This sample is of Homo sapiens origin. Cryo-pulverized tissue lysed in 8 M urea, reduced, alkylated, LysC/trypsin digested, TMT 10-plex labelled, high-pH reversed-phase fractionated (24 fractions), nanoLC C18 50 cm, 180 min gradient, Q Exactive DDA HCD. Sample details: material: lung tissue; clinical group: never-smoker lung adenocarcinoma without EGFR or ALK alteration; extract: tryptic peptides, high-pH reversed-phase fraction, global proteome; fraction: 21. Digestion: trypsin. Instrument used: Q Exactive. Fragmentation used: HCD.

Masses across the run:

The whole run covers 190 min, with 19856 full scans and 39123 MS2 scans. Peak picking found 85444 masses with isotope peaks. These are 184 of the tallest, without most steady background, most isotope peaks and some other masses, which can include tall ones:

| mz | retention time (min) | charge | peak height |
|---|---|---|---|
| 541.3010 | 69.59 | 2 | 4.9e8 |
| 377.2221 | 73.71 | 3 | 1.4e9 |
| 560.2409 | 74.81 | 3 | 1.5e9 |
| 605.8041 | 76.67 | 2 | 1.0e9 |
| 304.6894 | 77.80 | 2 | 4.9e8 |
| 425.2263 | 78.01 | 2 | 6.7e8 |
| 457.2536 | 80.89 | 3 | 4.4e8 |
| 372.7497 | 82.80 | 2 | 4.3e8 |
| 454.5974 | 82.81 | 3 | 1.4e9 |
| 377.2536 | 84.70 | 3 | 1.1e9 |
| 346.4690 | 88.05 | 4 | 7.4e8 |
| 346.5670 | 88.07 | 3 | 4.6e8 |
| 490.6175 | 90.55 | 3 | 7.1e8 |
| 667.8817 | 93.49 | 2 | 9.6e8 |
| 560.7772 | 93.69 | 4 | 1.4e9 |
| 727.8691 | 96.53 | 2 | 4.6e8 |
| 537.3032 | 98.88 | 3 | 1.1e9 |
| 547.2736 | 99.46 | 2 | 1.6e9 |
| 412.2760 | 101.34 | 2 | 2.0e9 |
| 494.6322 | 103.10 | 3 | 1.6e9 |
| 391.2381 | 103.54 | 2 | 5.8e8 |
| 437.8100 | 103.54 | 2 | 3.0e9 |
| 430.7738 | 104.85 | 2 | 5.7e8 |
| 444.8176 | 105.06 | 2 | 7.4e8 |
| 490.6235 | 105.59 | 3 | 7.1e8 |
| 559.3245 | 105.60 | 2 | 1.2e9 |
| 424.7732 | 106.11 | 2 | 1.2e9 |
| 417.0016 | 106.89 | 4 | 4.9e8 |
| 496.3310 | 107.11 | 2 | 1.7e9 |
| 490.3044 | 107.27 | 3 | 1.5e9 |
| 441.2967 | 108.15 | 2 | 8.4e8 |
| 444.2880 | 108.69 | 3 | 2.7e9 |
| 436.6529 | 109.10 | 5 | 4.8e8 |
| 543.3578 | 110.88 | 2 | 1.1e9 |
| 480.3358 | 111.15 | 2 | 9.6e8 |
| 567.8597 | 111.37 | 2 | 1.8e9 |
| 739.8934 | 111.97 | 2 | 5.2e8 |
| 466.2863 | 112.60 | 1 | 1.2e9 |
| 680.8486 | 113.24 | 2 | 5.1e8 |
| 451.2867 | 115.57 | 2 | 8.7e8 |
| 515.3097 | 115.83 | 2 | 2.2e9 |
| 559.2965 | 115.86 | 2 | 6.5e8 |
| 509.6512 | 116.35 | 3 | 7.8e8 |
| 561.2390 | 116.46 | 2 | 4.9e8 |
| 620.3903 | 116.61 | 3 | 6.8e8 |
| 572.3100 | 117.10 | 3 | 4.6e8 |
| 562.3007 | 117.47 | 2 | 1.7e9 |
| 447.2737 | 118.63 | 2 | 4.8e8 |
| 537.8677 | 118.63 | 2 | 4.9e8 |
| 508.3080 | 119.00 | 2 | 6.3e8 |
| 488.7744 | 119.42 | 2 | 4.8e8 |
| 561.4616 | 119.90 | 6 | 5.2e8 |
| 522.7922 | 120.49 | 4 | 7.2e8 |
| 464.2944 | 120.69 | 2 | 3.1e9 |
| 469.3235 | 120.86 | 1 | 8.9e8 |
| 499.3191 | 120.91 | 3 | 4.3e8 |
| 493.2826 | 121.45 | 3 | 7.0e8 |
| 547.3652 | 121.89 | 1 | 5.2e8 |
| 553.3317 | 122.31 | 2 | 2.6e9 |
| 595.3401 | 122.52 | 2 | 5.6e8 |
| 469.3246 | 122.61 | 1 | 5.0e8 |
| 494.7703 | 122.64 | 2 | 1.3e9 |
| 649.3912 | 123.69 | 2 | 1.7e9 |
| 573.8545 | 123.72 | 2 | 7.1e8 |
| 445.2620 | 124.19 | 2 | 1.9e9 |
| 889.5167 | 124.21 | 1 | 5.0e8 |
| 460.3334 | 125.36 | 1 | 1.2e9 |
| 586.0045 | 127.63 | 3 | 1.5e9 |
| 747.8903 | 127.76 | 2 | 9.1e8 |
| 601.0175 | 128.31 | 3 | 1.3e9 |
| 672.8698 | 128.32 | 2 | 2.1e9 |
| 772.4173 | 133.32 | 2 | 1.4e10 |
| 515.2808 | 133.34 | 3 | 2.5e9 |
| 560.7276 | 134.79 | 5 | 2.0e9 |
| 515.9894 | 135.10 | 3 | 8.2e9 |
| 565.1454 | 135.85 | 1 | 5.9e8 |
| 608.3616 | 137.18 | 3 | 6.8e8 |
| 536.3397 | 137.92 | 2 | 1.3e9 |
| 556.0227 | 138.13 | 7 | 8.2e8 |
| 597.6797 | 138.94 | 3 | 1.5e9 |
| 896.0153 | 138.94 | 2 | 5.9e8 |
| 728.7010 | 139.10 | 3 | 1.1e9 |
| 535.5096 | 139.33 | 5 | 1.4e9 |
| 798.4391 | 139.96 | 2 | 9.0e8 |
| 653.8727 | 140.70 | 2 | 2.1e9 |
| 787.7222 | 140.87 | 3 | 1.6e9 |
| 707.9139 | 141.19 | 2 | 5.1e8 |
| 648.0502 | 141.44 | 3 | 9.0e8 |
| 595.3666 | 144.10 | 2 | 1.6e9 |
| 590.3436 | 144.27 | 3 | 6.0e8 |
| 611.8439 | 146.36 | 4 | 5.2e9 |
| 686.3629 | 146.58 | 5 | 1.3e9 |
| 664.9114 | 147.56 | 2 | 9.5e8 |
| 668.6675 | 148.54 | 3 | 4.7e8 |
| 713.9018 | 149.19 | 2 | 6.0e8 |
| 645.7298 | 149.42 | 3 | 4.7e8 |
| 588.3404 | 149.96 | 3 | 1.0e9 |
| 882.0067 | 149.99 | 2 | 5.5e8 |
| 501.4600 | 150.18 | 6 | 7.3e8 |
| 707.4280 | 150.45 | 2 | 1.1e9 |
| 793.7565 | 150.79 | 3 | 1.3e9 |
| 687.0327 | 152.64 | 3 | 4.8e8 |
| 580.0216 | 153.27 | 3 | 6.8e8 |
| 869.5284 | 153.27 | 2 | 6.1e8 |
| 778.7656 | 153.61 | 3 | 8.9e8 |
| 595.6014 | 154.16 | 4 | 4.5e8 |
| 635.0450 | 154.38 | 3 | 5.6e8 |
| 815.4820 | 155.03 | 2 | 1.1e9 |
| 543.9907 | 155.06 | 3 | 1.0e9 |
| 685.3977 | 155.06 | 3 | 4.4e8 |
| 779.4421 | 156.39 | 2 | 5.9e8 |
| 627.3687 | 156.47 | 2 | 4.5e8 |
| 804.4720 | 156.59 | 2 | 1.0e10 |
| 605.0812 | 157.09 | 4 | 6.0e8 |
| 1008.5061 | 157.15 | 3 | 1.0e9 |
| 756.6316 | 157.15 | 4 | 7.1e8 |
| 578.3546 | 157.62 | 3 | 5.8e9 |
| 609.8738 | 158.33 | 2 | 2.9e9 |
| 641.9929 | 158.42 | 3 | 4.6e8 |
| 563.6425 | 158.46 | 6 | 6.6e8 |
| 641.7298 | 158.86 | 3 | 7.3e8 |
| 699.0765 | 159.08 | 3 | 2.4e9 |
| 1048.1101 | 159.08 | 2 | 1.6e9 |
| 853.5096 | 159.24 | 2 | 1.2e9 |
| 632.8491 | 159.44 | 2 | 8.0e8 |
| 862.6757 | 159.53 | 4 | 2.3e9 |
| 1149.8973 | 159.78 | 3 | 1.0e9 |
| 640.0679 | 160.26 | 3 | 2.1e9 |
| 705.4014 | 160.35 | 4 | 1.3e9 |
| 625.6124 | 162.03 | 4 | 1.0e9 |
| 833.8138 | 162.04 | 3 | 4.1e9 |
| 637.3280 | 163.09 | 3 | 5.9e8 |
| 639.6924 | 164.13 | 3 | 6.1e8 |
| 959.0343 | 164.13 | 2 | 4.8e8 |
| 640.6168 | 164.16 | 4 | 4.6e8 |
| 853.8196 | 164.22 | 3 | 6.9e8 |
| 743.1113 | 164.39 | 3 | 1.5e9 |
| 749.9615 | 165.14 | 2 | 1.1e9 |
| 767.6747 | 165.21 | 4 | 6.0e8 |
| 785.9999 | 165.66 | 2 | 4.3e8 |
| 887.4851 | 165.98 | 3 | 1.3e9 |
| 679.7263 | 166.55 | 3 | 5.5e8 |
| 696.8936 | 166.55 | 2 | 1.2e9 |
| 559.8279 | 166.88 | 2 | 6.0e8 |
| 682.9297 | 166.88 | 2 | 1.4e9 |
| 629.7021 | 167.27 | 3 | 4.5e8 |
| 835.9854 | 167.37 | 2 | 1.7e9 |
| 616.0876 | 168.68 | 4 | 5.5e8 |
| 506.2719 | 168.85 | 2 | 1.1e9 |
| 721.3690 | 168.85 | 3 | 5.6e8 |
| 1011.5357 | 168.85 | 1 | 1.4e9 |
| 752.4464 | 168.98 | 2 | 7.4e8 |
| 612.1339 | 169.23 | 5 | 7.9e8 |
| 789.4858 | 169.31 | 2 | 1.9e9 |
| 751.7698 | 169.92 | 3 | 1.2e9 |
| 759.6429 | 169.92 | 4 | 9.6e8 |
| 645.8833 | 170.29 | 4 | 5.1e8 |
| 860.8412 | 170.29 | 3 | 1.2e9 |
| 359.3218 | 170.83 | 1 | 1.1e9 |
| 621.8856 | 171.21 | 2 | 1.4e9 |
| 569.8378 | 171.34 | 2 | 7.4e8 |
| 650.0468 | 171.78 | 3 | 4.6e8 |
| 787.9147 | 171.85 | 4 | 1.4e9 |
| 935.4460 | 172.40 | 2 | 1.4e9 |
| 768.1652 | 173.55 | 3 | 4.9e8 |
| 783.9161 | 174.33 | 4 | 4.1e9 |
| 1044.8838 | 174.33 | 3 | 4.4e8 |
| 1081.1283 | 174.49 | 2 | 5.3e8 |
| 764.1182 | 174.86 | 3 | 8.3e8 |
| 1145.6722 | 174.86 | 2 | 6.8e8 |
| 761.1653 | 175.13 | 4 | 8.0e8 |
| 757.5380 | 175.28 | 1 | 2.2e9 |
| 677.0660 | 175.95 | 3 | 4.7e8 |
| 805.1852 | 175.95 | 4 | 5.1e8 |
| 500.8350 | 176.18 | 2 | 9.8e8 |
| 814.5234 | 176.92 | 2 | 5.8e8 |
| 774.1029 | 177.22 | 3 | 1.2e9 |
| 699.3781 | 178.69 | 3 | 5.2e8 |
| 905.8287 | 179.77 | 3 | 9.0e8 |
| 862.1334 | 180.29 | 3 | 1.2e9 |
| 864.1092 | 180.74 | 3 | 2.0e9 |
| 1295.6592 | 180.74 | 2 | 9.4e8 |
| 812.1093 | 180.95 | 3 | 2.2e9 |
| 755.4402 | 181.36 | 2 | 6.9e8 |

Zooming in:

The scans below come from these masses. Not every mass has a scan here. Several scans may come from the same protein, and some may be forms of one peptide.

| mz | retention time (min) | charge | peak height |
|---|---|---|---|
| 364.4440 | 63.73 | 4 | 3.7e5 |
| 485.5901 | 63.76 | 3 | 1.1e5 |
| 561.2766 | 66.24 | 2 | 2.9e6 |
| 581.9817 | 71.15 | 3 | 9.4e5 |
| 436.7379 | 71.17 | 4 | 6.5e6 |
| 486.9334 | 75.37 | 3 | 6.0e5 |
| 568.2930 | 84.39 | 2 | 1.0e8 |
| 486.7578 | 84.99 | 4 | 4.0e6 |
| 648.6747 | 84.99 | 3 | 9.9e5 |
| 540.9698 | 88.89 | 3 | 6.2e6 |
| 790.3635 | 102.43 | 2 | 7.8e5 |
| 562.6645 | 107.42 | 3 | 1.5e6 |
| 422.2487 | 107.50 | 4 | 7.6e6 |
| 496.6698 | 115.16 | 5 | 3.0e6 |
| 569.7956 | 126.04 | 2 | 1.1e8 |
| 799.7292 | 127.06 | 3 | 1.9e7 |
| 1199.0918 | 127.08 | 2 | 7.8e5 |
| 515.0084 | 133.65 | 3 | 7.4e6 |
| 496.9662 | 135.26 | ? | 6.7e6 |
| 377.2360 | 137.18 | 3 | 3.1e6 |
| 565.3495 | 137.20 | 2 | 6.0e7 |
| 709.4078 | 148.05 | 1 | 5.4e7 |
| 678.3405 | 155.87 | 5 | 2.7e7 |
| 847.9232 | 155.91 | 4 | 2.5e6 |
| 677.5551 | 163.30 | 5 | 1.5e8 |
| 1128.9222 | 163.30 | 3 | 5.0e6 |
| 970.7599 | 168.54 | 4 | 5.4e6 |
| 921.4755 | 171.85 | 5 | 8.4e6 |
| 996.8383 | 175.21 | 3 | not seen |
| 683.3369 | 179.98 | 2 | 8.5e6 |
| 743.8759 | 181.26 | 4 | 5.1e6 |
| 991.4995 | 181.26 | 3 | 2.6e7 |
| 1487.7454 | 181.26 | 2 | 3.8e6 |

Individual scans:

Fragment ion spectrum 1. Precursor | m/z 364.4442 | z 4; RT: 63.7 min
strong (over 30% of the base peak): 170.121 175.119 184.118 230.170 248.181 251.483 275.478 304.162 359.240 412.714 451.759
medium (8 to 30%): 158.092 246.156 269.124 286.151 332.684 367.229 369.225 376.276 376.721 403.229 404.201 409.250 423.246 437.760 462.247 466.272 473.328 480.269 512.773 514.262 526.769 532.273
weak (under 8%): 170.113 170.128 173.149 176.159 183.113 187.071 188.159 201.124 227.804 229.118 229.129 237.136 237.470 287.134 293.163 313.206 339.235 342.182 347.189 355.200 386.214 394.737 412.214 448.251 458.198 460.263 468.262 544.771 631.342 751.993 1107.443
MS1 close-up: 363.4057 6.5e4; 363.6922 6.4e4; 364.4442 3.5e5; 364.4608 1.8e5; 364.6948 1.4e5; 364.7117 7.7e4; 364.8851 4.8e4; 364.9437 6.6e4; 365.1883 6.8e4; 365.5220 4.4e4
First choice: (+229.16)-HGERDVEVER
How sure: 99%
What each peak is: 412.714: b5(2+); 175.119: y1; 230.170: cleaved tag; 275.478: b5(3+); 304.162: y2; 184.118: b1(2+); 403.229: y3; 462.247: b6(2+); 526.769: b7(2+); 514.262: y4-H2O; 532.273: y4; 286.151: y2-H2O; 158.092: y1-NH3; 367.229: b1; 404.201: b5-NH3(2+); 287.134: y2-NH3; 544.771: y9(2+); 458.198: int(GERD); 237.136: b4(3+); 201.124: int(VE-CO); 229.118: int(VE); 339.235: a1; 355.200: b4(2+); 187.071: int(GE); 631.342: y5

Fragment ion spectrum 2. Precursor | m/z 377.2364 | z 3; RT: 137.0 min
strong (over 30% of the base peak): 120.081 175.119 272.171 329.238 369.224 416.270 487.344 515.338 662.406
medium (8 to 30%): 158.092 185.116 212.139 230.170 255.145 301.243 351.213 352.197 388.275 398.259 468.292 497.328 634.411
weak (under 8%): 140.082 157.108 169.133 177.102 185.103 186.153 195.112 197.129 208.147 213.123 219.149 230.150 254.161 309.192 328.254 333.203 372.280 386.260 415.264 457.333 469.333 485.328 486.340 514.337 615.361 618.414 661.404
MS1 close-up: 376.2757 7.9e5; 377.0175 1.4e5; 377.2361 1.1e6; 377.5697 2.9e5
First choice: (+229.16)-VSVFVPPR
How sure: 99%
What each peak is: 369.224: y3; 416.270: b2; 515.338: b3; 120.081: Imm-F; 175.119: y1; 487.344: a3; 329.238: b1; 662.406: b4; 272.171: y2; 230.170: cleaved tag; 468.292: y4; 497.328: b3-H2O; 398.259: b2-H2O; 634.411: a4; 301.243: a1; 255.145: y2-NH3; 352.197: y3-NH3; 351.213: y3-H2O; 185.116: y3(2+); 388.275: a2; 158.092: y1-NH3; 615.361: y5; 195.112: int(PP); 254.161: y2-H2O; 169.133: int(VP-CO); 157.108: y1-H2O; 197.129: int(VP)

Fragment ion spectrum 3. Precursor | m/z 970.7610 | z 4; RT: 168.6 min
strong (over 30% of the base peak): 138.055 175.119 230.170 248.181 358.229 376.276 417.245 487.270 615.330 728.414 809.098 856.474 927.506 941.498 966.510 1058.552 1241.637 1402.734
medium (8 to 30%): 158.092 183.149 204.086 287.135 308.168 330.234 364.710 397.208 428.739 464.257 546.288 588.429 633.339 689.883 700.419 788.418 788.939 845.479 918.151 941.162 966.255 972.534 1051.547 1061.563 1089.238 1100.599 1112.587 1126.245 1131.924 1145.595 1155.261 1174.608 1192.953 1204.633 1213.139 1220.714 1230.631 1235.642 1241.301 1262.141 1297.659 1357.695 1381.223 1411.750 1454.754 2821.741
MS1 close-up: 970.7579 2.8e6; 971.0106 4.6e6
First choice: (+229.16)-QEQIQAMPLADSQAVREQLRQEQALLEEIER via the M+1 peak
How sure: 98%
What each peak is: 615.330: b3; 809.098: y20(3+); 175.119: y1; 230.170: cleaved tag; 927.506: b6; 728.414: b4; 856.474: b5; 487.270: b2; 417.245: y3; 358.229: b1; 1402.734: y24-NH3(2+); 941.498: y24(3+) iso1; 1058.552: b7; 966.510: precursor-NH3(4+) iso1; 1204.633: y20-NH3(2+); 546.288: y4; 966.255: precursor-NH3(4+); 1235.642: b30(3+); 1297.659: y22-NH3(2+); 1100.599: y9; 330.234: a1; 1454.754: b11; 941.162: y24(3+); 1174.608: y30(3+); 788.418: y6; 972.534: y8; 1381.223: b22-H2O(2+); 158.092: y1-NH3; 1061.563: y17-NH3(2+); 1213.139: y20(2+); 700.419: a4; 1357.695: y11; 1262.141: y21-NH3(2+); 287.135: y2-NH3; 397.208: int(PLAD)

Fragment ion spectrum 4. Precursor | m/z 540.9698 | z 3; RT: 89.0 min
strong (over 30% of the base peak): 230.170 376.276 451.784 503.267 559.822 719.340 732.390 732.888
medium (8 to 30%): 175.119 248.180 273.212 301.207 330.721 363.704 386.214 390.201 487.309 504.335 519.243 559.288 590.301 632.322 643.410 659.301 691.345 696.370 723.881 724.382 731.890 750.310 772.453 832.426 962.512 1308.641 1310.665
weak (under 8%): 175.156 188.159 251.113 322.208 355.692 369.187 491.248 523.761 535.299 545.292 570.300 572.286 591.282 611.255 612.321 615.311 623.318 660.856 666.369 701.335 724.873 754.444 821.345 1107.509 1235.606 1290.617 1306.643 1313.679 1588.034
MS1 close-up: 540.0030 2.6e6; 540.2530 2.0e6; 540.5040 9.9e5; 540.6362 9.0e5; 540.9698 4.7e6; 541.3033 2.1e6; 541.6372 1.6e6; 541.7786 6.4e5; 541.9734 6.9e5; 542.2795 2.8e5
First choice: (+229.16)-ASDSELERQK(+229.16)
How sure: 99%
What each peak is: 230.170: cleaved tag; 559.822: y7(2+); 719.340: b5; 503.267: b3; 376.276: y1; 451.784: y5(2+); 504.335: y2; 330.721: y3(2+); 590.301: b4; 643.410: y3-NH3; 772.453: y4-NH3; 559.288: b8(2+); 691.345: a5; 832.426: b6; 487.309: y2-NH3; 273.212: a1; 301.207: b1; 572.286: b4-H2O; 660.856: y9(2+); 322.208: y3-NH3(2+); 623.318: b9(2+); 701.335: b5-H2O; 535.299: precursor-NH3(3+)

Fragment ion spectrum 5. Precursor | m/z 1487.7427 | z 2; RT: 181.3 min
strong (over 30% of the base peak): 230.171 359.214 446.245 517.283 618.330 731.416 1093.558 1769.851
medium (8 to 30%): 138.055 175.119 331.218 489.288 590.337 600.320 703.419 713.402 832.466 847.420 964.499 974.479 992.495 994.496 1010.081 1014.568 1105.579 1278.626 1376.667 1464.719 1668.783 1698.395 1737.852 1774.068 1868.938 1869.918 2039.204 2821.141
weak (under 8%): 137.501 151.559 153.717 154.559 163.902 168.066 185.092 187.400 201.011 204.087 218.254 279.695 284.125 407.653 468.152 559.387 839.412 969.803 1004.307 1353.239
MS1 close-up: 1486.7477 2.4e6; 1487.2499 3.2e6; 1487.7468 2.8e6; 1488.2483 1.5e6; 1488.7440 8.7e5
First choice: (+229.16)-ESATITC(+57.02)LVTGFSPADVFVQWMQR via the M+2 peak
How sure: 98%
What each peak is: 618.330: b4; 517.283: b3; 731.416: b5; 230.171: cleaved tag; 1093.558: y8; 359.214: b1; 446.245: b2; 994.496: y7; 992.495: b7; 1105.579: b8; 713.402: b5-H2O; 964.499: a7; 600.320: b4-H2O; 832.466: b6; 1376.667: y11; 590.337: a4; 489.288: a3; 331.218: a1; 703.419: a5; 175.119: y1; 974.479: b7-H2O; 847.420: y6; 284.125: int(PAD); 185.092: int(SP)

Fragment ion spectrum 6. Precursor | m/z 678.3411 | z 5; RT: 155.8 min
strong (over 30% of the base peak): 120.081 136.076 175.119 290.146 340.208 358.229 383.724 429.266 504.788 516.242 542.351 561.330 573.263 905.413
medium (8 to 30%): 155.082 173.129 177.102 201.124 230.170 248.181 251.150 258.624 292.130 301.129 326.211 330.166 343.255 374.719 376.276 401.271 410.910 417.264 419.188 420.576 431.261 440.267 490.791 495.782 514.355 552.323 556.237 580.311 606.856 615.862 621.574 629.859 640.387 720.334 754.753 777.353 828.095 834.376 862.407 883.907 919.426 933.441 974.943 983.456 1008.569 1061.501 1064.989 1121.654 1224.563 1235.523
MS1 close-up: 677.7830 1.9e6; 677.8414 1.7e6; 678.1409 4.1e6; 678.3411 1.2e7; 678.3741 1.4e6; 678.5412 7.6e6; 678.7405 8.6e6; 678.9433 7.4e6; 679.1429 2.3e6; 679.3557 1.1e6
First choice: (+229.16)-QALHSLELHYQAFLRDSQDAGGFGPEDR via the M+1 peak
How sure: 99%
What each peak is: 504.788: b7(2+); 542.351: b3; 429.266: b2; 573.263: y5; 120.081: Imm-F; 175.119: y1; 383.724: b5(2+); 136.076: Imm-Y; 290.146: y2; 561.330: b8(2+); 516.242: y4; 358.229: b1; 340.208: b4(2+); 905.413: y9; 230.170: cleaved tag; 834.376: y8; 374.719: b5-H2O(2+); 1121.654: b8; 1008.569: b7; 258.624: y4(2+); 629.859: b9(2+); 919.426: y17(2+); 431.261: b6-H2O(2+); 1064.989: y19(2+); 514.355: a3; 173.129: int(SL-CO); 419.188: y3; 983.456: y18(2+); 720.334: y6; 440.267: b6(2+); 828.095: b19(3+); 777.353: y7; 251.150: int(LH); 495.782: b7-H2O(2+); 201.124: int(SL); 417.264: int(FLR); 556.237: y5-NH3; 883.907: y16(2+); 155.082: int(GP); 401.271: a2; 552.323: b8-H2O(2+); 330.166: int(SLE); 292.130: int(YQ); 974.943: y18-NH3(2+); 1235.523: y12; 301.129: int(HY)

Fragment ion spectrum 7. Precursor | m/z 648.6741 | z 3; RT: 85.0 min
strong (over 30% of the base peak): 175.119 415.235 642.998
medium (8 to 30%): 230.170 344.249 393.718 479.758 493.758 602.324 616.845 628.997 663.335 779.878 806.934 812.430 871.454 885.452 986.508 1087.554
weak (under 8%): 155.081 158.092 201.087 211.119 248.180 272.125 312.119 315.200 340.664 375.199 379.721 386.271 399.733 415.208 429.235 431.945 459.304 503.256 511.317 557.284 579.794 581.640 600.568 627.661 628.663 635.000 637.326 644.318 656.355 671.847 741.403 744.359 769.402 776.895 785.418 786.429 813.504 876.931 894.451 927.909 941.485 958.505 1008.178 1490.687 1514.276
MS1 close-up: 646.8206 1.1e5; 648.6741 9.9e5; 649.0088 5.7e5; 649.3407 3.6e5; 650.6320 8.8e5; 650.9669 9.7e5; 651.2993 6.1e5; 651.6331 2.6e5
First choice: (+229.16)-RAAEEAEEARVQAER
How sure: 99%
What each peak is: 642.998: precursor-NH3(3+); 415.235: y7(2+); 175.119: y1; 885.452: b14(2+); 779.878: y14(2+); 602.324: y5; 479.758: y8(2+); 663.335: b10-NH3(2+); 493.758: b7(2+); 230.170: cleaved tag; 812.430: y7-NH3; 986.508: b7; 1087.554: y9; 393.718: b5(2+); 503.256: y4; 786.429: b5; 386.271: b1; 379.721: y6(2+); 744.359: y13(2+); 644.318: y11(2+); 579.794: y10(2+); 769.402: b5-NH3; 958.505: y8; 741.403: y6-NH3; 671.847: b10(2+); 941.485: y8-NH3; 511.317: b3-NH3; 785.418: b12(2+); 876.931: b14-NH3(2+); 776.895: b12-NH3(2+); 429.235: b6(2+); 158.092: y1-NH3; 201.087: int(AE); 375.199: y3; 272.125: int(AAE)

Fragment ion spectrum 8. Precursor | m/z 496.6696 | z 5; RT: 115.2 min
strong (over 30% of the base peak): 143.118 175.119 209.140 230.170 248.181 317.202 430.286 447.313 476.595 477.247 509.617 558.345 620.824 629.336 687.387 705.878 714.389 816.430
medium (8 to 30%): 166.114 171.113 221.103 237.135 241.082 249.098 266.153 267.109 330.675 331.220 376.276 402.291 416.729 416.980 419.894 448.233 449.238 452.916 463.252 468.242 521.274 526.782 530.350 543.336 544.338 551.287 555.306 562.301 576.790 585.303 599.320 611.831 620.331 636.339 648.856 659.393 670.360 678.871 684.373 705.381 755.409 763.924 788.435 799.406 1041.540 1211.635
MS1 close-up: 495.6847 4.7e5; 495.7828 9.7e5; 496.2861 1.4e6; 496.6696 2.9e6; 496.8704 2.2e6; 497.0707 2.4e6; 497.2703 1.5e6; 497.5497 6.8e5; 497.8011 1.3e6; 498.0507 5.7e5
First choice: (+229.16)-SLQEEHVAVAQLREEAERR
How sure: 99%
What each peak is: 175.119: y1; 816.430: b5; 687.387: b4; 558.345: b3; 430.286: b2; 629.336: y10(2+); 476.595: y12(3+); 230.170: cleaved tag; 477.247: b6(2+); 714.389: y12(2+); 317.202: b1; 620.824: y10-NH3(2+); 143.118: int(VA-CO); 209.140: int(HV-CO); 509.617: y13(3+); 705.878: y12-NH3(2+); 266.153: y4(2+); 171.113: int(VA); 452.916: y11(3+); 788.435: a5; 659.393: a4; 670.360: b4-NH3; 678.871: y11(2+); 166.114: y2(2+); 249.098: int(EH-H2O); 562.301: b8(2+); 763.924: y13(2+); 237.135: int(HV); 267.109: int(EH); 402.291: a2; 526.782: b7(2+); 755.409: y13-NH3(2+); 530.350: a3; 468.242: b6-H2O(2+); 521.274: y8-NH3(2+); 555.306: y14(3+); 620.331: y10-H2O(2+); 799.406: b5-NH3; 331.220: y2; 1041.540: y8-NH3; 330.675: y5(2+); 419.894: y10(3+); 585.303: y9-NH3(2+); 705.381: y12-H2O(2+); 611.831: b9(2+)

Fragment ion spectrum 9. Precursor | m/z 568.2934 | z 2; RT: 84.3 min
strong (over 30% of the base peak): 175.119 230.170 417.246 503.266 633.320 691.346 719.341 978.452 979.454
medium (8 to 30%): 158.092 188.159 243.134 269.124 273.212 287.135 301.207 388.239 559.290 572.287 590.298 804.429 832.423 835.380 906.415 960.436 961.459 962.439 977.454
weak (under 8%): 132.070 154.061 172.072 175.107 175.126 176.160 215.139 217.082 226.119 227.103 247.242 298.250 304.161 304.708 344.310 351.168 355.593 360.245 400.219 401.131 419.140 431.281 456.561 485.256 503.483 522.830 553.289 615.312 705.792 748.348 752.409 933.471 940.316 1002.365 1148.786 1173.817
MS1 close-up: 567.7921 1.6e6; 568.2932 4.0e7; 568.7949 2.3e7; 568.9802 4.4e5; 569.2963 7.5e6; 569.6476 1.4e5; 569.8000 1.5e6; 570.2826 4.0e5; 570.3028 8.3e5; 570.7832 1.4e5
Relative to scan 4, this peptide measures about 485.32 Da lighter. Recurring here: that scan's b1, b3, b4, b5 and b6.
First choice: (+229.16)-ASDSELER
How sure: 99%
What each peak is: 719.341: b5; 175.119: y1; 633.320: y5; 503.266: b3; 230.170: cleaved tag; 417.246: y3; 691.346: a5; 832.423: b6; 590.298: b4; 961.459: b7; 158.092: y1-NH3; 287.135: y2-NH3; 835.380: y7; 273.212: a1; 301.207: b1; 559.290: precursor-H2O(2+); 804.429: a6; 388.239: b2; 243.134: int(EL); 572.287: b4-H2O; 304.161: y2; 400.219: y3-NH3; 217.082: int(SE); 419.140: int(SDSE); 615.312: y5-H2O; 748.348: y6; 933.471: a7; 485.256: b3-H2O; 215.139: int(EL-CO); 360.245: a2

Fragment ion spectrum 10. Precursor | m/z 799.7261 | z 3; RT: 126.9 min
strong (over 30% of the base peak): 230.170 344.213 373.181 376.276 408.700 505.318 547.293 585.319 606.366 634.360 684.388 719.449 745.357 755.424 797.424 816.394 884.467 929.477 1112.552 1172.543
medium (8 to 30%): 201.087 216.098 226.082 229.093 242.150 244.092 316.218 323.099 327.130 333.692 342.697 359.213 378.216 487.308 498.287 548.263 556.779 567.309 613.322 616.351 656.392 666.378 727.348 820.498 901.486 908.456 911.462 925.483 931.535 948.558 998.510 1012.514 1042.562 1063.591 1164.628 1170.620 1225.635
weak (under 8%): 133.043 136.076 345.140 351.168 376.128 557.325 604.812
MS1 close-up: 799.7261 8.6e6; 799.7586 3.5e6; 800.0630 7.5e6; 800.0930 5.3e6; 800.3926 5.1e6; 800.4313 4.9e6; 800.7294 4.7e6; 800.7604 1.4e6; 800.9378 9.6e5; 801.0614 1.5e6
First choice: (+229.16)-NPGSVAENNLC(+57.02)SQYEEK(+229.16)
How sure: 99%
What each peak is: 505.318: y2; 376.276: y1; 684.388: b5; 230.170: cleaved tag; 634.360: y3; 344.213: b1; 797.424: y4; 585.319: b4; 755.424: b6; 884.467: b7; 1172.543: y7; 1112.552: b9; 1012.514: y6; 998.510: b8; 567.309: b4-H2O; 656.392: a5; 616.351: y3-H2O; 498.287: b3; 316.218: a1; 666.378: b5-H2O; 1225.635: b10; 201.087: int(AE); 908.456: y5-NH3; 925.483: y5; 229.093: int(NN); 487.308: y2-H2O; 216.098: int(SQ); 244.092: int(EN); 226.082: int(EN-H2O); 557.325: a4; 133.043: Imm-C(cam); 136.076: Imm-Y; 376.128: int(C(+57.02)SQ)

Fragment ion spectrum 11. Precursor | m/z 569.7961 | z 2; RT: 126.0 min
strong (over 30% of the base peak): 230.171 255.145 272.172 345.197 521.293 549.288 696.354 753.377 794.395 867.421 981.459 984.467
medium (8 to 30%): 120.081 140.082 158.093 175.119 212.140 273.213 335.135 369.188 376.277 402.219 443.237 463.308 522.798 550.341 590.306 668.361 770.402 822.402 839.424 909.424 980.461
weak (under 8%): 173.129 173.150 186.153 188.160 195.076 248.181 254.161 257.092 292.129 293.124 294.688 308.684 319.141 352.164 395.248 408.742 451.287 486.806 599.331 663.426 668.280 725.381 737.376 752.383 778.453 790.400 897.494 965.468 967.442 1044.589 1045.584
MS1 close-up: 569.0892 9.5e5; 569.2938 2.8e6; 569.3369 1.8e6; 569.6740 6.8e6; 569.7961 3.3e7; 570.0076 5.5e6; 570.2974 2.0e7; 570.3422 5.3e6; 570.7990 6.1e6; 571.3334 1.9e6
First choice: (+229.16)-DGFFGNPR
How sure: 99%
What each peak is: 794.395: y7; 255.145: y2-NH3; 549.288: b3; 867.421: b6; 753.377: b5; 272.172: y2; 345.197: b1; 230.171: cleaved tag; 521.293: a3; 696.354: b4; 120.081: Imm-F; 839.424: a6; 402.219: b2; 175.119: y1; 158.093: y1-NH3; 668.361: a4; 369.188: y6(2+); 443.237: y4; 590.306: y5; 319.141: int(FGN); 725.381: a5; 737.376: y6; 254.161: y2-H2O; 352.164: int(GFF)
Looks chimeric with: (+229.16)-RTELSIDISSK(+229.16) (3+), giving 376.277: y1; 463.308: y2; 550.341: y3; 663.426: y4; 778.453: y5; 1044.589: b7

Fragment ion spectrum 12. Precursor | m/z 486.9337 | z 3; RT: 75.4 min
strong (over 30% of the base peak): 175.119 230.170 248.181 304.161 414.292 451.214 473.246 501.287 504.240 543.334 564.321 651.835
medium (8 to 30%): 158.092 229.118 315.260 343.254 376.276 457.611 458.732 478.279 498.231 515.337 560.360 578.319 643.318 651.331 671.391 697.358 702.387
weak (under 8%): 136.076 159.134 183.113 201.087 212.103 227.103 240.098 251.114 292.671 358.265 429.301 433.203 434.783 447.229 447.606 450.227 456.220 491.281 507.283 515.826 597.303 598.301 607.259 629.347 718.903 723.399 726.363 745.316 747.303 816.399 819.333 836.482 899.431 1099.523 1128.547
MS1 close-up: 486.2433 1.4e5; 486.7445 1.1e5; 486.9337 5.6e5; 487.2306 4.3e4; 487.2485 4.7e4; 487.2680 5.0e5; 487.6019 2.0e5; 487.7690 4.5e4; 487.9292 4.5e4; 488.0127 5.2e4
First choice: (+229.16)-LAEQQRAEER
How sure: 99%
What each peak is: 175.119: y1; 230.170: cleaved tag; 304.161: y2; 414.292: b2; 504.240: y4; 543.334: b3; 343.254: b1; 578.319: b8(2+); 671.391: b4; 158.092: y1-NH3; 643.318: y5-NH3; 315.260: a1; 515.337: a3; 478.279: b6(2+); 458.732: y7(2+); 433.203: y3; 899.431: y7-NH3

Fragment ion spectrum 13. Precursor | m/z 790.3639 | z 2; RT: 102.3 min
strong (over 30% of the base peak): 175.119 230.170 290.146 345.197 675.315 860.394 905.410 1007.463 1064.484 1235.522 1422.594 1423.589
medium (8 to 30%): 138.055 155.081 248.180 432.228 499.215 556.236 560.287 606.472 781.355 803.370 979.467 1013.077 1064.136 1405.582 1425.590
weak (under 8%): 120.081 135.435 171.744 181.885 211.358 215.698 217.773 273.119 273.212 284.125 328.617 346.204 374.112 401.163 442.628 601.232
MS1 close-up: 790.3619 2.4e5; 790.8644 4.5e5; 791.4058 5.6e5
First choice: (+229.16)-DSQDAGGFGPEDR
How sure: 99%
What each peak is: 175.119: y1; 675.315: b4; 905.410: y9; 230.170: cleaved tag; 1235.522: y12; 290.146: y2; 1064.484: b9; 345.197: b1; 860.394: b7; 1007.463: b8; 556.236: y5-NH3; 432.228: b2; 499.215: y4-NH3; 781.355: precursor-H2O(2+); 979.467: a8; 803.370: b6; 560.287: b3; 155.081: int(GP); 284.125: int(GPE); 273.119: y2-NH3; 120.081: Imm-F

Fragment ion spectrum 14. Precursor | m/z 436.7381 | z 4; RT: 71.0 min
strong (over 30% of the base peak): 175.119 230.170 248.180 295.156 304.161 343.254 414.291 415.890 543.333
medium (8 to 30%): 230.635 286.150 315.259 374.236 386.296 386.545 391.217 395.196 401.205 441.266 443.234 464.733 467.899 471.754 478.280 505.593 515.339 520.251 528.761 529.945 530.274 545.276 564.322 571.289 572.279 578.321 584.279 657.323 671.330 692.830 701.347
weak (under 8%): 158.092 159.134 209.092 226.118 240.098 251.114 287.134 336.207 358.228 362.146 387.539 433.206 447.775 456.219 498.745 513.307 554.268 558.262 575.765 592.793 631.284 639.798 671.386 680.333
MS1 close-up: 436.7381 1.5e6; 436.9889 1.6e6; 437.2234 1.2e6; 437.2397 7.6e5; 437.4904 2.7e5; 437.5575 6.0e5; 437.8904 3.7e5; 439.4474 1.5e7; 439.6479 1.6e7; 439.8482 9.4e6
Compared with scan 12, this peptide measures about 285.14 Da heavier. Shared peaks include scan 12's b1, b2, b3, b4, b6(2+), b8(2+), y1 and y2.
First choice: (+229.16)-LAEQQRAEERER
How sure: 99%
What each peak is: 343.254: b1; 414.291: b2; 295.156: y4(2+); 304.161: y2; 175.119: y1; 230.170: cleaved tag; 543.333: b3; 286.150: y2-H2O; 395.196: y6(2+); 692.830: y11-NH3(2+); 315.259: a1; 401.205: y9(3+); 578.321: b8(2+); 230.635: y3(2+); 701.347: y11(2+); 528.761: y8-NH3(2+); 386.296: a2; 467.899: y11(3+); 464.733: y7-NH3(2+); 572.279: y4-NH3; 443.234: y3-NH3; 478.280: b6(2+); 571.289: y4-H2O; 515.339: a3; 592.793: y9-NH3(2+); 671.386: b4; 158.092: y1-NH3; 287.134: y2-NH3

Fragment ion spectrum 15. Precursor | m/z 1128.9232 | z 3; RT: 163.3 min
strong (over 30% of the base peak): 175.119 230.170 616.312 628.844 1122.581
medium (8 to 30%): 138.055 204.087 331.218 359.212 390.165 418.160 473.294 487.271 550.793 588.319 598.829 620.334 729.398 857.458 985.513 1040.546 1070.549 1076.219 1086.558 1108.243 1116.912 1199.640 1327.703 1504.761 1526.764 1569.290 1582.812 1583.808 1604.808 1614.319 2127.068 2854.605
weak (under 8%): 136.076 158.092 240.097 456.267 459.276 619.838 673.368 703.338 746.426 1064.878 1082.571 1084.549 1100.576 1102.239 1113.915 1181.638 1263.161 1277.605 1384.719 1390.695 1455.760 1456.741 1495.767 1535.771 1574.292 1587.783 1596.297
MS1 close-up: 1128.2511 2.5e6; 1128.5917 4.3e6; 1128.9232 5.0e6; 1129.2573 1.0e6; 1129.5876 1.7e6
First choice: (+229.16)-EQELQQTLQQEQSVLDQLRGEAEAARR via the M+2 peak
How sure: 98%
What each peak is: 175.119: y1; 616.312: b3; 1122.581: precursor-NH3(3+); 628.844: y11(2+); 230.170: cleaved tag; 857.458: b5; 359.212: b1; 729.398: b4; 985.513: b6; 487.271: b2; 1604.808: b26(2+); 620.334: y11-NH3(2+); 588.319: a3; 331.218: y2; 1086.558: b7; 1199.640: b8; 473.294: y4; 1526.764: b25(2+); 1327.703: b9; 2127.068: b16; 1596.297: b26-NH3(2+); 619.838: y11-H2O(2+); 673.368: y6; 459.276: a2; 158.092: y1-NH3; 456.267: y4-NH3; 1181.638: b8-H2O; 1455.760: b10

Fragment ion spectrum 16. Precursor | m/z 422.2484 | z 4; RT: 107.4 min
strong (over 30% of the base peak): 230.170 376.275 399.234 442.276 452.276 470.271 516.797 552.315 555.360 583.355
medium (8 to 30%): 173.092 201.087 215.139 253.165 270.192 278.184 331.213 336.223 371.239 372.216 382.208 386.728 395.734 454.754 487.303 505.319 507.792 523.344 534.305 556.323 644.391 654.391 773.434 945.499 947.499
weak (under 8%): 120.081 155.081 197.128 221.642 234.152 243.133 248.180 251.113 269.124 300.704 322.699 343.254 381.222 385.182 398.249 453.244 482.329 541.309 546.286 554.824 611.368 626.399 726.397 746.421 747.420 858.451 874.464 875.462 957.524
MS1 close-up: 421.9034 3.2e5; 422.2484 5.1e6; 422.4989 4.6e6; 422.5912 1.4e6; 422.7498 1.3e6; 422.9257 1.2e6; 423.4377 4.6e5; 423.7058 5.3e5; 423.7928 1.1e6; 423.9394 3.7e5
First choice: LREAIAELEREK(+229.16)
How sure: 99%
What each peak is: 470.271: b4; 552.315: y7(2+); 452.276: y5(2+); 442.276: a4; 516.797: y6(2+); 399.234: b3; 555.360: a5; 230.170: cleaved tag; 376.275: y1; 583.355: b5; 253.165: y2(2+); 331.213: y3(2+); 371.239: a3; 507.792: y6-H2O(2+); 644.391: y3-NH3; 395.734: y4(2+); 505.319: y2; 270.192: b2; 201.087: int(EA); 215.139: int(EL-CO); 382.208: b3-NH3; 654.391: b6; 386.728: y4-H2O(2+); 487.303: y2-H2O; 773.434: y4-NH3; 173.092: int(EA-CO); 626.399: a6; 243.133: int(EL); 453.244: b4-NH3; 322.699: y3-NH3(2+); 381.222: b3-H2O

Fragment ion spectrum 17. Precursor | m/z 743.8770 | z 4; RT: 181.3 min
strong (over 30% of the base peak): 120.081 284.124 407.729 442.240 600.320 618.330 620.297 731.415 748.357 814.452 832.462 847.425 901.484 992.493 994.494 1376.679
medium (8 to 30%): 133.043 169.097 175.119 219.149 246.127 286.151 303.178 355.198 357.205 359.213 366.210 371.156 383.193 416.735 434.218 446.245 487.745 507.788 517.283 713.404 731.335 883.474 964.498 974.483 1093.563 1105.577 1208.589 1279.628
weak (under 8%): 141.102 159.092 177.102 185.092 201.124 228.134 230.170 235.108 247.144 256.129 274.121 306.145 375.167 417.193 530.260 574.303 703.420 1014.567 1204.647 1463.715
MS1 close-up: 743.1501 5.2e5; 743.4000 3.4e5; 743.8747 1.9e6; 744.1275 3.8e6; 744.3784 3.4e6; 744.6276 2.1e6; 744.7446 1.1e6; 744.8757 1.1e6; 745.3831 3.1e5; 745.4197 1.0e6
First choice: (+229.16)-ESATITC(+57.02)LVTGFSPADVFVQWMQR
How sure: 99%
What each peak is: 618.330: b4; 284.124: int(PAD); 994.494: y7; 748.357: y5; 731.415: b5; 120.081: Imm-F; 847.425: y6; 620.297: y4; 992.493: b7; 600.320: b4-H2O; 814.452: b6-H2O; 1376.679: y11; 832.462: b6; 517.283: b3; 434.218: y3; 175.119: y1; 1105.577: b8; 1093.563: y8; 1208.589: y9; 133.043: Imm-C(cam); 371.156: int(SPAD); 303.178: y2; 383.193: int(PADV); 964.498: a7; 713.404: b5-H2O; 286.151: y2-NH3; 731.335: y5-NH3; 974.483: b7-H2O; 169.097: int(PA); 1279.628: y10; 359.213: b1; 446.245: b2; 246.127: int(C(+57.02)L-CO); 219.149: int(VF-CO); 201.124: int(VT); 375.167: int(ITC(+57.02)); 1463.715: y12; 141.102: int(PA-CO); 256.129: int(SPA); 530.260: int(PADVF); 1204.647: b9; 703.420: a5; 274.121: int(C(+57.02)L); 159.092: Imm-W; 235.108: int(FS); 417.193: y3-NH3; 185.092: int(SP); 247.144: int(VF); 306.145: int(TGF); 228.134: int(VQ); 230.170: cleaved tag

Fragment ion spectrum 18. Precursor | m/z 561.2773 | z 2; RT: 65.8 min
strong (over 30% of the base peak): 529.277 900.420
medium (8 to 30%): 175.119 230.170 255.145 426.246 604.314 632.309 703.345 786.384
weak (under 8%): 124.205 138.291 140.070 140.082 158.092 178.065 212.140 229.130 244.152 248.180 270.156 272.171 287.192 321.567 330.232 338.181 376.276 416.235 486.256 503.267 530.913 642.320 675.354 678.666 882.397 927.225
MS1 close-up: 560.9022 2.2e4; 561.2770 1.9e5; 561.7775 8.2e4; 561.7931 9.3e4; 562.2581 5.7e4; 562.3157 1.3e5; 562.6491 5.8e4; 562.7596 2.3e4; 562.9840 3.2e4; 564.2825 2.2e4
First choice: (+229.16)-GESEAM(+15.99)PR
How sure: 99%
What each peak is: 529.277: precursor-CH4SO(2+); 703.345: b5; 632.309: b4; 255.145: y2-NH3; 786.384: b6-CH4SO; 426.246: y4-CH4SO; 230.170: cleaved tag; 175.119: y1; 604.314: a4; 675.354: a5; 272.171: y2; 642.320: y6-CH4SO; 416.235: b2; 503.267: b3; 287.192: b1; 158.092: y1-NH3

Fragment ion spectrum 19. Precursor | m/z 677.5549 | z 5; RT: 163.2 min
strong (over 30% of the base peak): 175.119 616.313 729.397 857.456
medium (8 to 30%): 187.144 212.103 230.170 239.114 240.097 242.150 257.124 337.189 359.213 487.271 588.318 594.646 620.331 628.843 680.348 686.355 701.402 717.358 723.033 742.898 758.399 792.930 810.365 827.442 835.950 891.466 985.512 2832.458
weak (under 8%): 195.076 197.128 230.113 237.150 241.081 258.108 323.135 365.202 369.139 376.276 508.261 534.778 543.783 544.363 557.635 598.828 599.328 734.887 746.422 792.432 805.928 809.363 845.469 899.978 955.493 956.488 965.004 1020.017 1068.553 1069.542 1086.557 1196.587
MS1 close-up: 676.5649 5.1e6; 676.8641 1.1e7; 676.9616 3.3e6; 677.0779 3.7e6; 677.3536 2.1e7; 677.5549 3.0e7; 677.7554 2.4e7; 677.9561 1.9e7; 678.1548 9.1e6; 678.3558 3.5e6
First choice: (+229.16)-EQELQQTLQQEQSVLDQLRGEAEAARR via the M+1 peak
How sure: 90%
What each peak is: 616.313: b3; 729.397: b4; 175.119: y1; 857.456: b5; 487.271: b2; 240.097: int(QE-H2O); 742.898: y13(2+); 628.843: y11(2+); 835.950: y15(2+); 588.318: a3; 212.103: int(QT-H2O); 337.189: y6(2+); 686.355: y12(2+); 620.331: y11-NH3(2+); 230.170: cleaved tag; 827.442: y15-NH3(2+); 242.150: int(LQ); 359.213: b1; 891.466: y16-NH3(2+); 792.930: y14(2+) iso1; 985.512: b6; 701.402: a4; 257.124: int(QQ); 955.493: y17-H2O(2+); 557.635: y15(3+); 1020.017: y18-NH3(2+); 792.432: y14(2+); 1068.553: b7-H2O; 237.150: y4(2+); 258.108: int(QE); 230.113: int(QT); 899.978: y16(2+); 1086.557: b7; 1069.542: b7-NH3

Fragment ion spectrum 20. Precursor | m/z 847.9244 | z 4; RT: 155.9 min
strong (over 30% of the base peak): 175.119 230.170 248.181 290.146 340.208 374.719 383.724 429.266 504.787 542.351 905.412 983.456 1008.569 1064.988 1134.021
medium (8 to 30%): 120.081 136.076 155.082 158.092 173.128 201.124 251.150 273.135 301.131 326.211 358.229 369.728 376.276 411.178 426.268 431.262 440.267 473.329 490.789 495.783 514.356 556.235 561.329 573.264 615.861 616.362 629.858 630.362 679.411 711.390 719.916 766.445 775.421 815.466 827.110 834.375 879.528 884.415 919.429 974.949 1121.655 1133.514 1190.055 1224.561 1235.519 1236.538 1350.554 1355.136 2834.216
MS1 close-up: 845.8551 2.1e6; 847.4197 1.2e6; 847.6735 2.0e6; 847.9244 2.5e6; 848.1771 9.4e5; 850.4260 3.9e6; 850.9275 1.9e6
First choice: (+229.16)-QALHSLELHYQAFLRDSQDAGGFGPEDR via the M+2 peak
How sure: 99%
What each peak is: 504.787: b7(2+); 542.351: b3; 175.119: y1; 383.724: b5(2+); 905.412: y9; 230.170: cleaved tag; 374.719: b5-H2O(2+); 1064.988: y19(2+); 340.208: b4(2+); 429.266: b2; 1008.569: b7; 290.146: y2; 1134.021: y20(2+) iso1; 983.456: y18(2+); 679.411: b4; 1121.655: b8; 561.329: b8(2+); 431.262: b6-H2O(2+); 1133.514: y20(2+); 136.076: Imm-Y; 120.081: Imm-F; 974.949: y18-NH3(2+); 358.229: b1; 1235.519: y12; 919.429: y17(2+); 301.131: int(HY); 766.445: b5; 440.267: b6(2+); 251.150: int(LH); 573.264: y5; 630.362: b9(2+) iso1; 629.858: b9(2+); 834.375: y8; 514.356: a3; 879.528: b6; 1190.055: y21(2+); 201.124: int(SL); 711.390: b10(2+); 173.128: int(SL-CO); 158.092: y1-NH3; 775.421: b11(2+); 273.135: int(HY-CO); 556.235: y5-NH3; 495.783: b7-H2O(2+); 1350.554: y13; 155.082: int(GP)

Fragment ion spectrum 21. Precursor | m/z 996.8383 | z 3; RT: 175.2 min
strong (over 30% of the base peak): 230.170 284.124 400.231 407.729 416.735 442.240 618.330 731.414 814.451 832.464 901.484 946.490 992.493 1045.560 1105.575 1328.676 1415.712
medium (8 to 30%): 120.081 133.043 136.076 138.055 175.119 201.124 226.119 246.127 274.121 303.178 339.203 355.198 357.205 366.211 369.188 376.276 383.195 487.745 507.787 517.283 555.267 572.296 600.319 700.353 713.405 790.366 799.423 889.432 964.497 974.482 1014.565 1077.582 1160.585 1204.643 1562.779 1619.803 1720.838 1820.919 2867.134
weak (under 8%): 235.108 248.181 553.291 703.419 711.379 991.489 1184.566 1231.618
Against scan 17, the neutral mass is about 16.01 Da heavier. Shared peaks include that scan's b4, b5, b6, b7, b8, b9, y1 and y2.
First choice: (+229.16)-ESATITC(+57.02)LVTGFSPADVFVQWM(+15.99)QR
How sure: 90%
What each peak is: 618.330: b4; 731.414: b5; 992.493: b7; 1328.676: y11-CH4SO; 1105.575: b8; 832.464: b6; 1045.560: y8-CH4SO; 814.451: b6-H2O; 946.490: y7-CH4SO; 230.170: cleaved tag; 284.124: int(PAD); 1415.712: y12-CH4SO; 600.319: b4-H2O; 120.081: Imm-F; 700.353: y5-CH4SO; 1720.838: y15-CH4SO; 799.423: y6-CH4SO; 1619.803: y14-CH4SO; 1204.643: b9; 133.043: Imm-C(cam); 964.497: a7; 572.296: y4-CH4SO; 974.482: b7-H2O; 517.283: b3; 175.119: y1; 1562.779: y13-CH4SO; 713.405: b5-H2O; 1160.585: y9-CH4SO; 303.178: y2; 383.195: int(PADV); 1077.582: a8; 703.419: a5; 1231.618: y10-CH4SO

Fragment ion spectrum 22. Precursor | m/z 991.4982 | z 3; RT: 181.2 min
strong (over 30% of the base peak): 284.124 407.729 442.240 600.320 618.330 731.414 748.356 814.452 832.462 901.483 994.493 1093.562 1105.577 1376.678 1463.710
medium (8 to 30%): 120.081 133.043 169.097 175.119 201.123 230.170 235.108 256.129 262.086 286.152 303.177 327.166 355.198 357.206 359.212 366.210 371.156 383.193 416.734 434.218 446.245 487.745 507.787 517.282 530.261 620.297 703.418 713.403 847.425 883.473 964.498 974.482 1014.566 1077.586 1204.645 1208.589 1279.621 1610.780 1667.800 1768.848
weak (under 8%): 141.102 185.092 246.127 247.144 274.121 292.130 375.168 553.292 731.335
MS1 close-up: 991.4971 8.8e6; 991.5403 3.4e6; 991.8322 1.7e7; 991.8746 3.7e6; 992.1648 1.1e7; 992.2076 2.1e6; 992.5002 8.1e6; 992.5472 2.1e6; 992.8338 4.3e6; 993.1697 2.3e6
The same neutral mass as scan 17, at another charge and at about the same time. Recurring here: that scan's y5, y6, y7, y8, y9, y10, y11 and y12.
First choice: (+229.16)-ESATITC(+57.02)LVTGFSPADVFVQWMQR
How sure: 99%
What each peak is: 618.330: b4; 1376.678: y11; 731.414: b5; 1105.577: b8; 284.124: int(PAD); 1093.562: y8; 994.493: y7; 832.462: b6; 814.452: b6-H2O; 1463.710: y12; 748.356: y5; 600.320: b4-H2O; 620.297: y4; 517.282: b3; 847.425: y6; 1204.645: b9; 120.081: Imm-F; 133.043: Imm-C(cam); 1208.589: y9; 434.218: y3; 974.482: b7-H2O; 175.119: y1; 713.403: b5-H2O; 383.193: int(PADV); 1768.848: y15; 1667.800: y14; 371.156: int(SPAD); 303.177: y2; 1279.621: y10; 256.129: int(SPA); 359.212: b1; 446.245: b2; 530.261: int(PADVF); 235.108: int(FS); 1610.780: y13; 286.152: y2-NH3; 703.418: a5; 1077.586: a8; 262.086: int(TC(+57.02)); 230.170: cleaved tag; 201.123: int(VT); 169.097: int(PA); 375.168: int(ITC(+57.02)); 246.127: int(C(+57.02)L-CO); 292.130: int(GFS); 185.092: int(SP); 141.102: int(PA-CO); 274.121: int(C(+57.02)L); 731.335: y5-NH3; 247.144: int(VF)

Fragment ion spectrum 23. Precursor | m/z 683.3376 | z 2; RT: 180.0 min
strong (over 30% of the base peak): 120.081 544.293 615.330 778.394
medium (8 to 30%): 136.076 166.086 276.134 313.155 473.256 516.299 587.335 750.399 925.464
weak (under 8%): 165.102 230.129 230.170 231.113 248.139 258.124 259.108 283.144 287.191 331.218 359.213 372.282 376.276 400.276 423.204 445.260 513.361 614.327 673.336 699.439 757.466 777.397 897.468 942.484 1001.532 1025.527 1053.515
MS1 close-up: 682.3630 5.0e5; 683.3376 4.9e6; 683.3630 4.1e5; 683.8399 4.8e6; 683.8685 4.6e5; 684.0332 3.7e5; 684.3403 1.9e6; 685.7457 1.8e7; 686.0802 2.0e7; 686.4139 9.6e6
First choice: (+229.16)-ENAAYFQFF
How sure: 99%
What each peak is: 120.081: Imm-F; 615.330: b4; 778.394: b5; 544.293: b3; 136.076: Imm-Y; 750.399: a5; 473.256: b2; 925.464: b6; 587.335: a4; 516.299: a3; 313.155: y2; 276.134: int(FQ); 166.086: y1; 230.170: cleaved tag; 1053.515: b7; 359.213: b1; 897.468: a6; 331.218: a1; 248.139: int(FQ-CO); 423.204: y3-H2O; 1025.527: a7; 445.260: a2

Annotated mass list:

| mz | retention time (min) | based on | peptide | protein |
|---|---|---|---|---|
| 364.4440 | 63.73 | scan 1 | (+229.16)-HGERDVEVER | PLEC |
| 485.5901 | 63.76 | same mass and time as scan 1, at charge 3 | (+229.16)-HGERDVEVER | PLEC |
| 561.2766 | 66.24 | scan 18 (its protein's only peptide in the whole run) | (+229.16)-GESEAM(+15.99)PR | VSIG1 (rests on one peptide) |
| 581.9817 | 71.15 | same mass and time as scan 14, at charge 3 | (+229.16)-LAEQQRAEERER | PLEC |
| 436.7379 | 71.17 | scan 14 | (+229.16)-LAEQQRAEERER | PLEC |
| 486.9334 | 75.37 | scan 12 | (+229.16)-LAEQQRAEER | PLEC |
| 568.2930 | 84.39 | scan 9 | (+229.16)-ASDSELER | PLEC |
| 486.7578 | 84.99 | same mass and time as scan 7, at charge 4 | (+229.16)-RAAEEAEEARVQAER | PLEC |
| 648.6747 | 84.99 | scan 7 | (+229.16)-RAAEEAEEARVQAER | PLEC |
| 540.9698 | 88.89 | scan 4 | (+229.16)-ASDSELERQK(+229.16) | PLEC |
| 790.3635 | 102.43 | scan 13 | (+229.16)-DSQDAGGFGPEDR | PLEC |
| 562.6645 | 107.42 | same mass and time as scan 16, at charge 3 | LREAIAELEREK(+229.16) | PLEC |
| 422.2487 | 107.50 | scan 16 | LREAIAELEREK(+229.16) | PLEC |
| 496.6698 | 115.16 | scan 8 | (+229.16)-SLQEEHVAVAQLREEAERR | PLEC |
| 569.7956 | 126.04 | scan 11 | (+229.16)-DGFFGNPR | IGHM (or a close relative) |
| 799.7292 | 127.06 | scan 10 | (+229.16)-NPGSVAENNLC(+57.02)SQYEEK(+229.16) | MX1 |
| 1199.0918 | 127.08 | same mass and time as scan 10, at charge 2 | (+229.16)-NPGSVAENNLC(+57.02)SQYEEK(+229.16) | MX1 |
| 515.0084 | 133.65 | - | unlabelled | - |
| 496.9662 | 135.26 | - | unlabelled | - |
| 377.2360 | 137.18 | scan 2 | (+229.16)-VSVFVPPR | IGHM (or a close relative) |
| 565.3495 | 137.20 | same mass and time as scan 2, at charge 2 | (+229.16)-VSVFVPPR | IGHM (or a close relative) |
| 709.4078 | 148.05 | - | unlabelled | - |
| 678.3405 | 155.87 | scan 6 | (+229.16)-QALHSLELHYQAFLRDSQDAGGFGPEDR via the M+1 peak | PLEC |
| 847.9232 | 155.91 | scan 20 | (+229.16)-QALHSLELHYQAFLRDSQDAGGFGPEDR via the M+2 peak | PLEC |
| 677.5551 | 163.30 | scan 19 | (+229.16)-EQELQQTLQQEQSVLDQLRGEAEAARR via the M+1 peak | PLEC |
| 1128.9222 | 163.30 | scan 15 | (+229.16)-EQELQQTLQQEQSVLDQLRGEAEAARR via the M+2 peak | PLEC |
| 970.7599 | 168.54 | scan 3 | (+229.16)-QEQIQAMPLADSQAVREQLRQEQALLEEIER via the M+1 peak | PLEC |
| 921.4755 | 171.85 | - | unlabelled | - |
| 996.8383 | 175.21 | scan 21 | (+229.16)-ESATITC(+57.02)LVTGFSPADVFVQWM(+15.99)QR | IGHM (or a close relative) |
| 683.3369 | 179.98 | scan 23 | (+229.16)-ENAAYFQFF | PLEC (or a close relative) |
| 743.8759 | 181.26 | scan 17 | (+229.16)-ESATITC(+57.02)LVTGFSPADVFVQWMQR | IGHM (or a close relative) |
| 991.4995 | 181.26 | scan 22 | (+229.16)-ESATITC(+57.02)LVTGFSPADVFVQWMQR | IGHM (or a close relative) |
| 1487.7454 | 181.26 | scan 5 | (+229.16)-ESATITC(+57.02)LVTGFSPADVFVQWMQR via the M+2 peak | IGHM (or a close relative) |

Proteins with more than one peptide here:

- Scans 1, 3, 4, 6, 7, 8, 9, 12, 13, 14, 15, 16, 19, 20 and 23: 13 peptides of Plectin (PLEC, Q15149). These scans cover residues 857-865, 1061-1088, 1304-1313, 1367-1397, 1487-1498, 1732-1750, 2038-2047, 2199-2239 and 2585-2596 of its 4684 residues. 1 of the peptides could also come from a close relative.
- Scans 2, 5, 11, 17, 21 and 22: 3 peptides of Immunoglobulin heavy constant mu (IGHM, P01871). These scans cover residues 113-128 and 345-368 of its 474 residues. Each could also come from a close relative.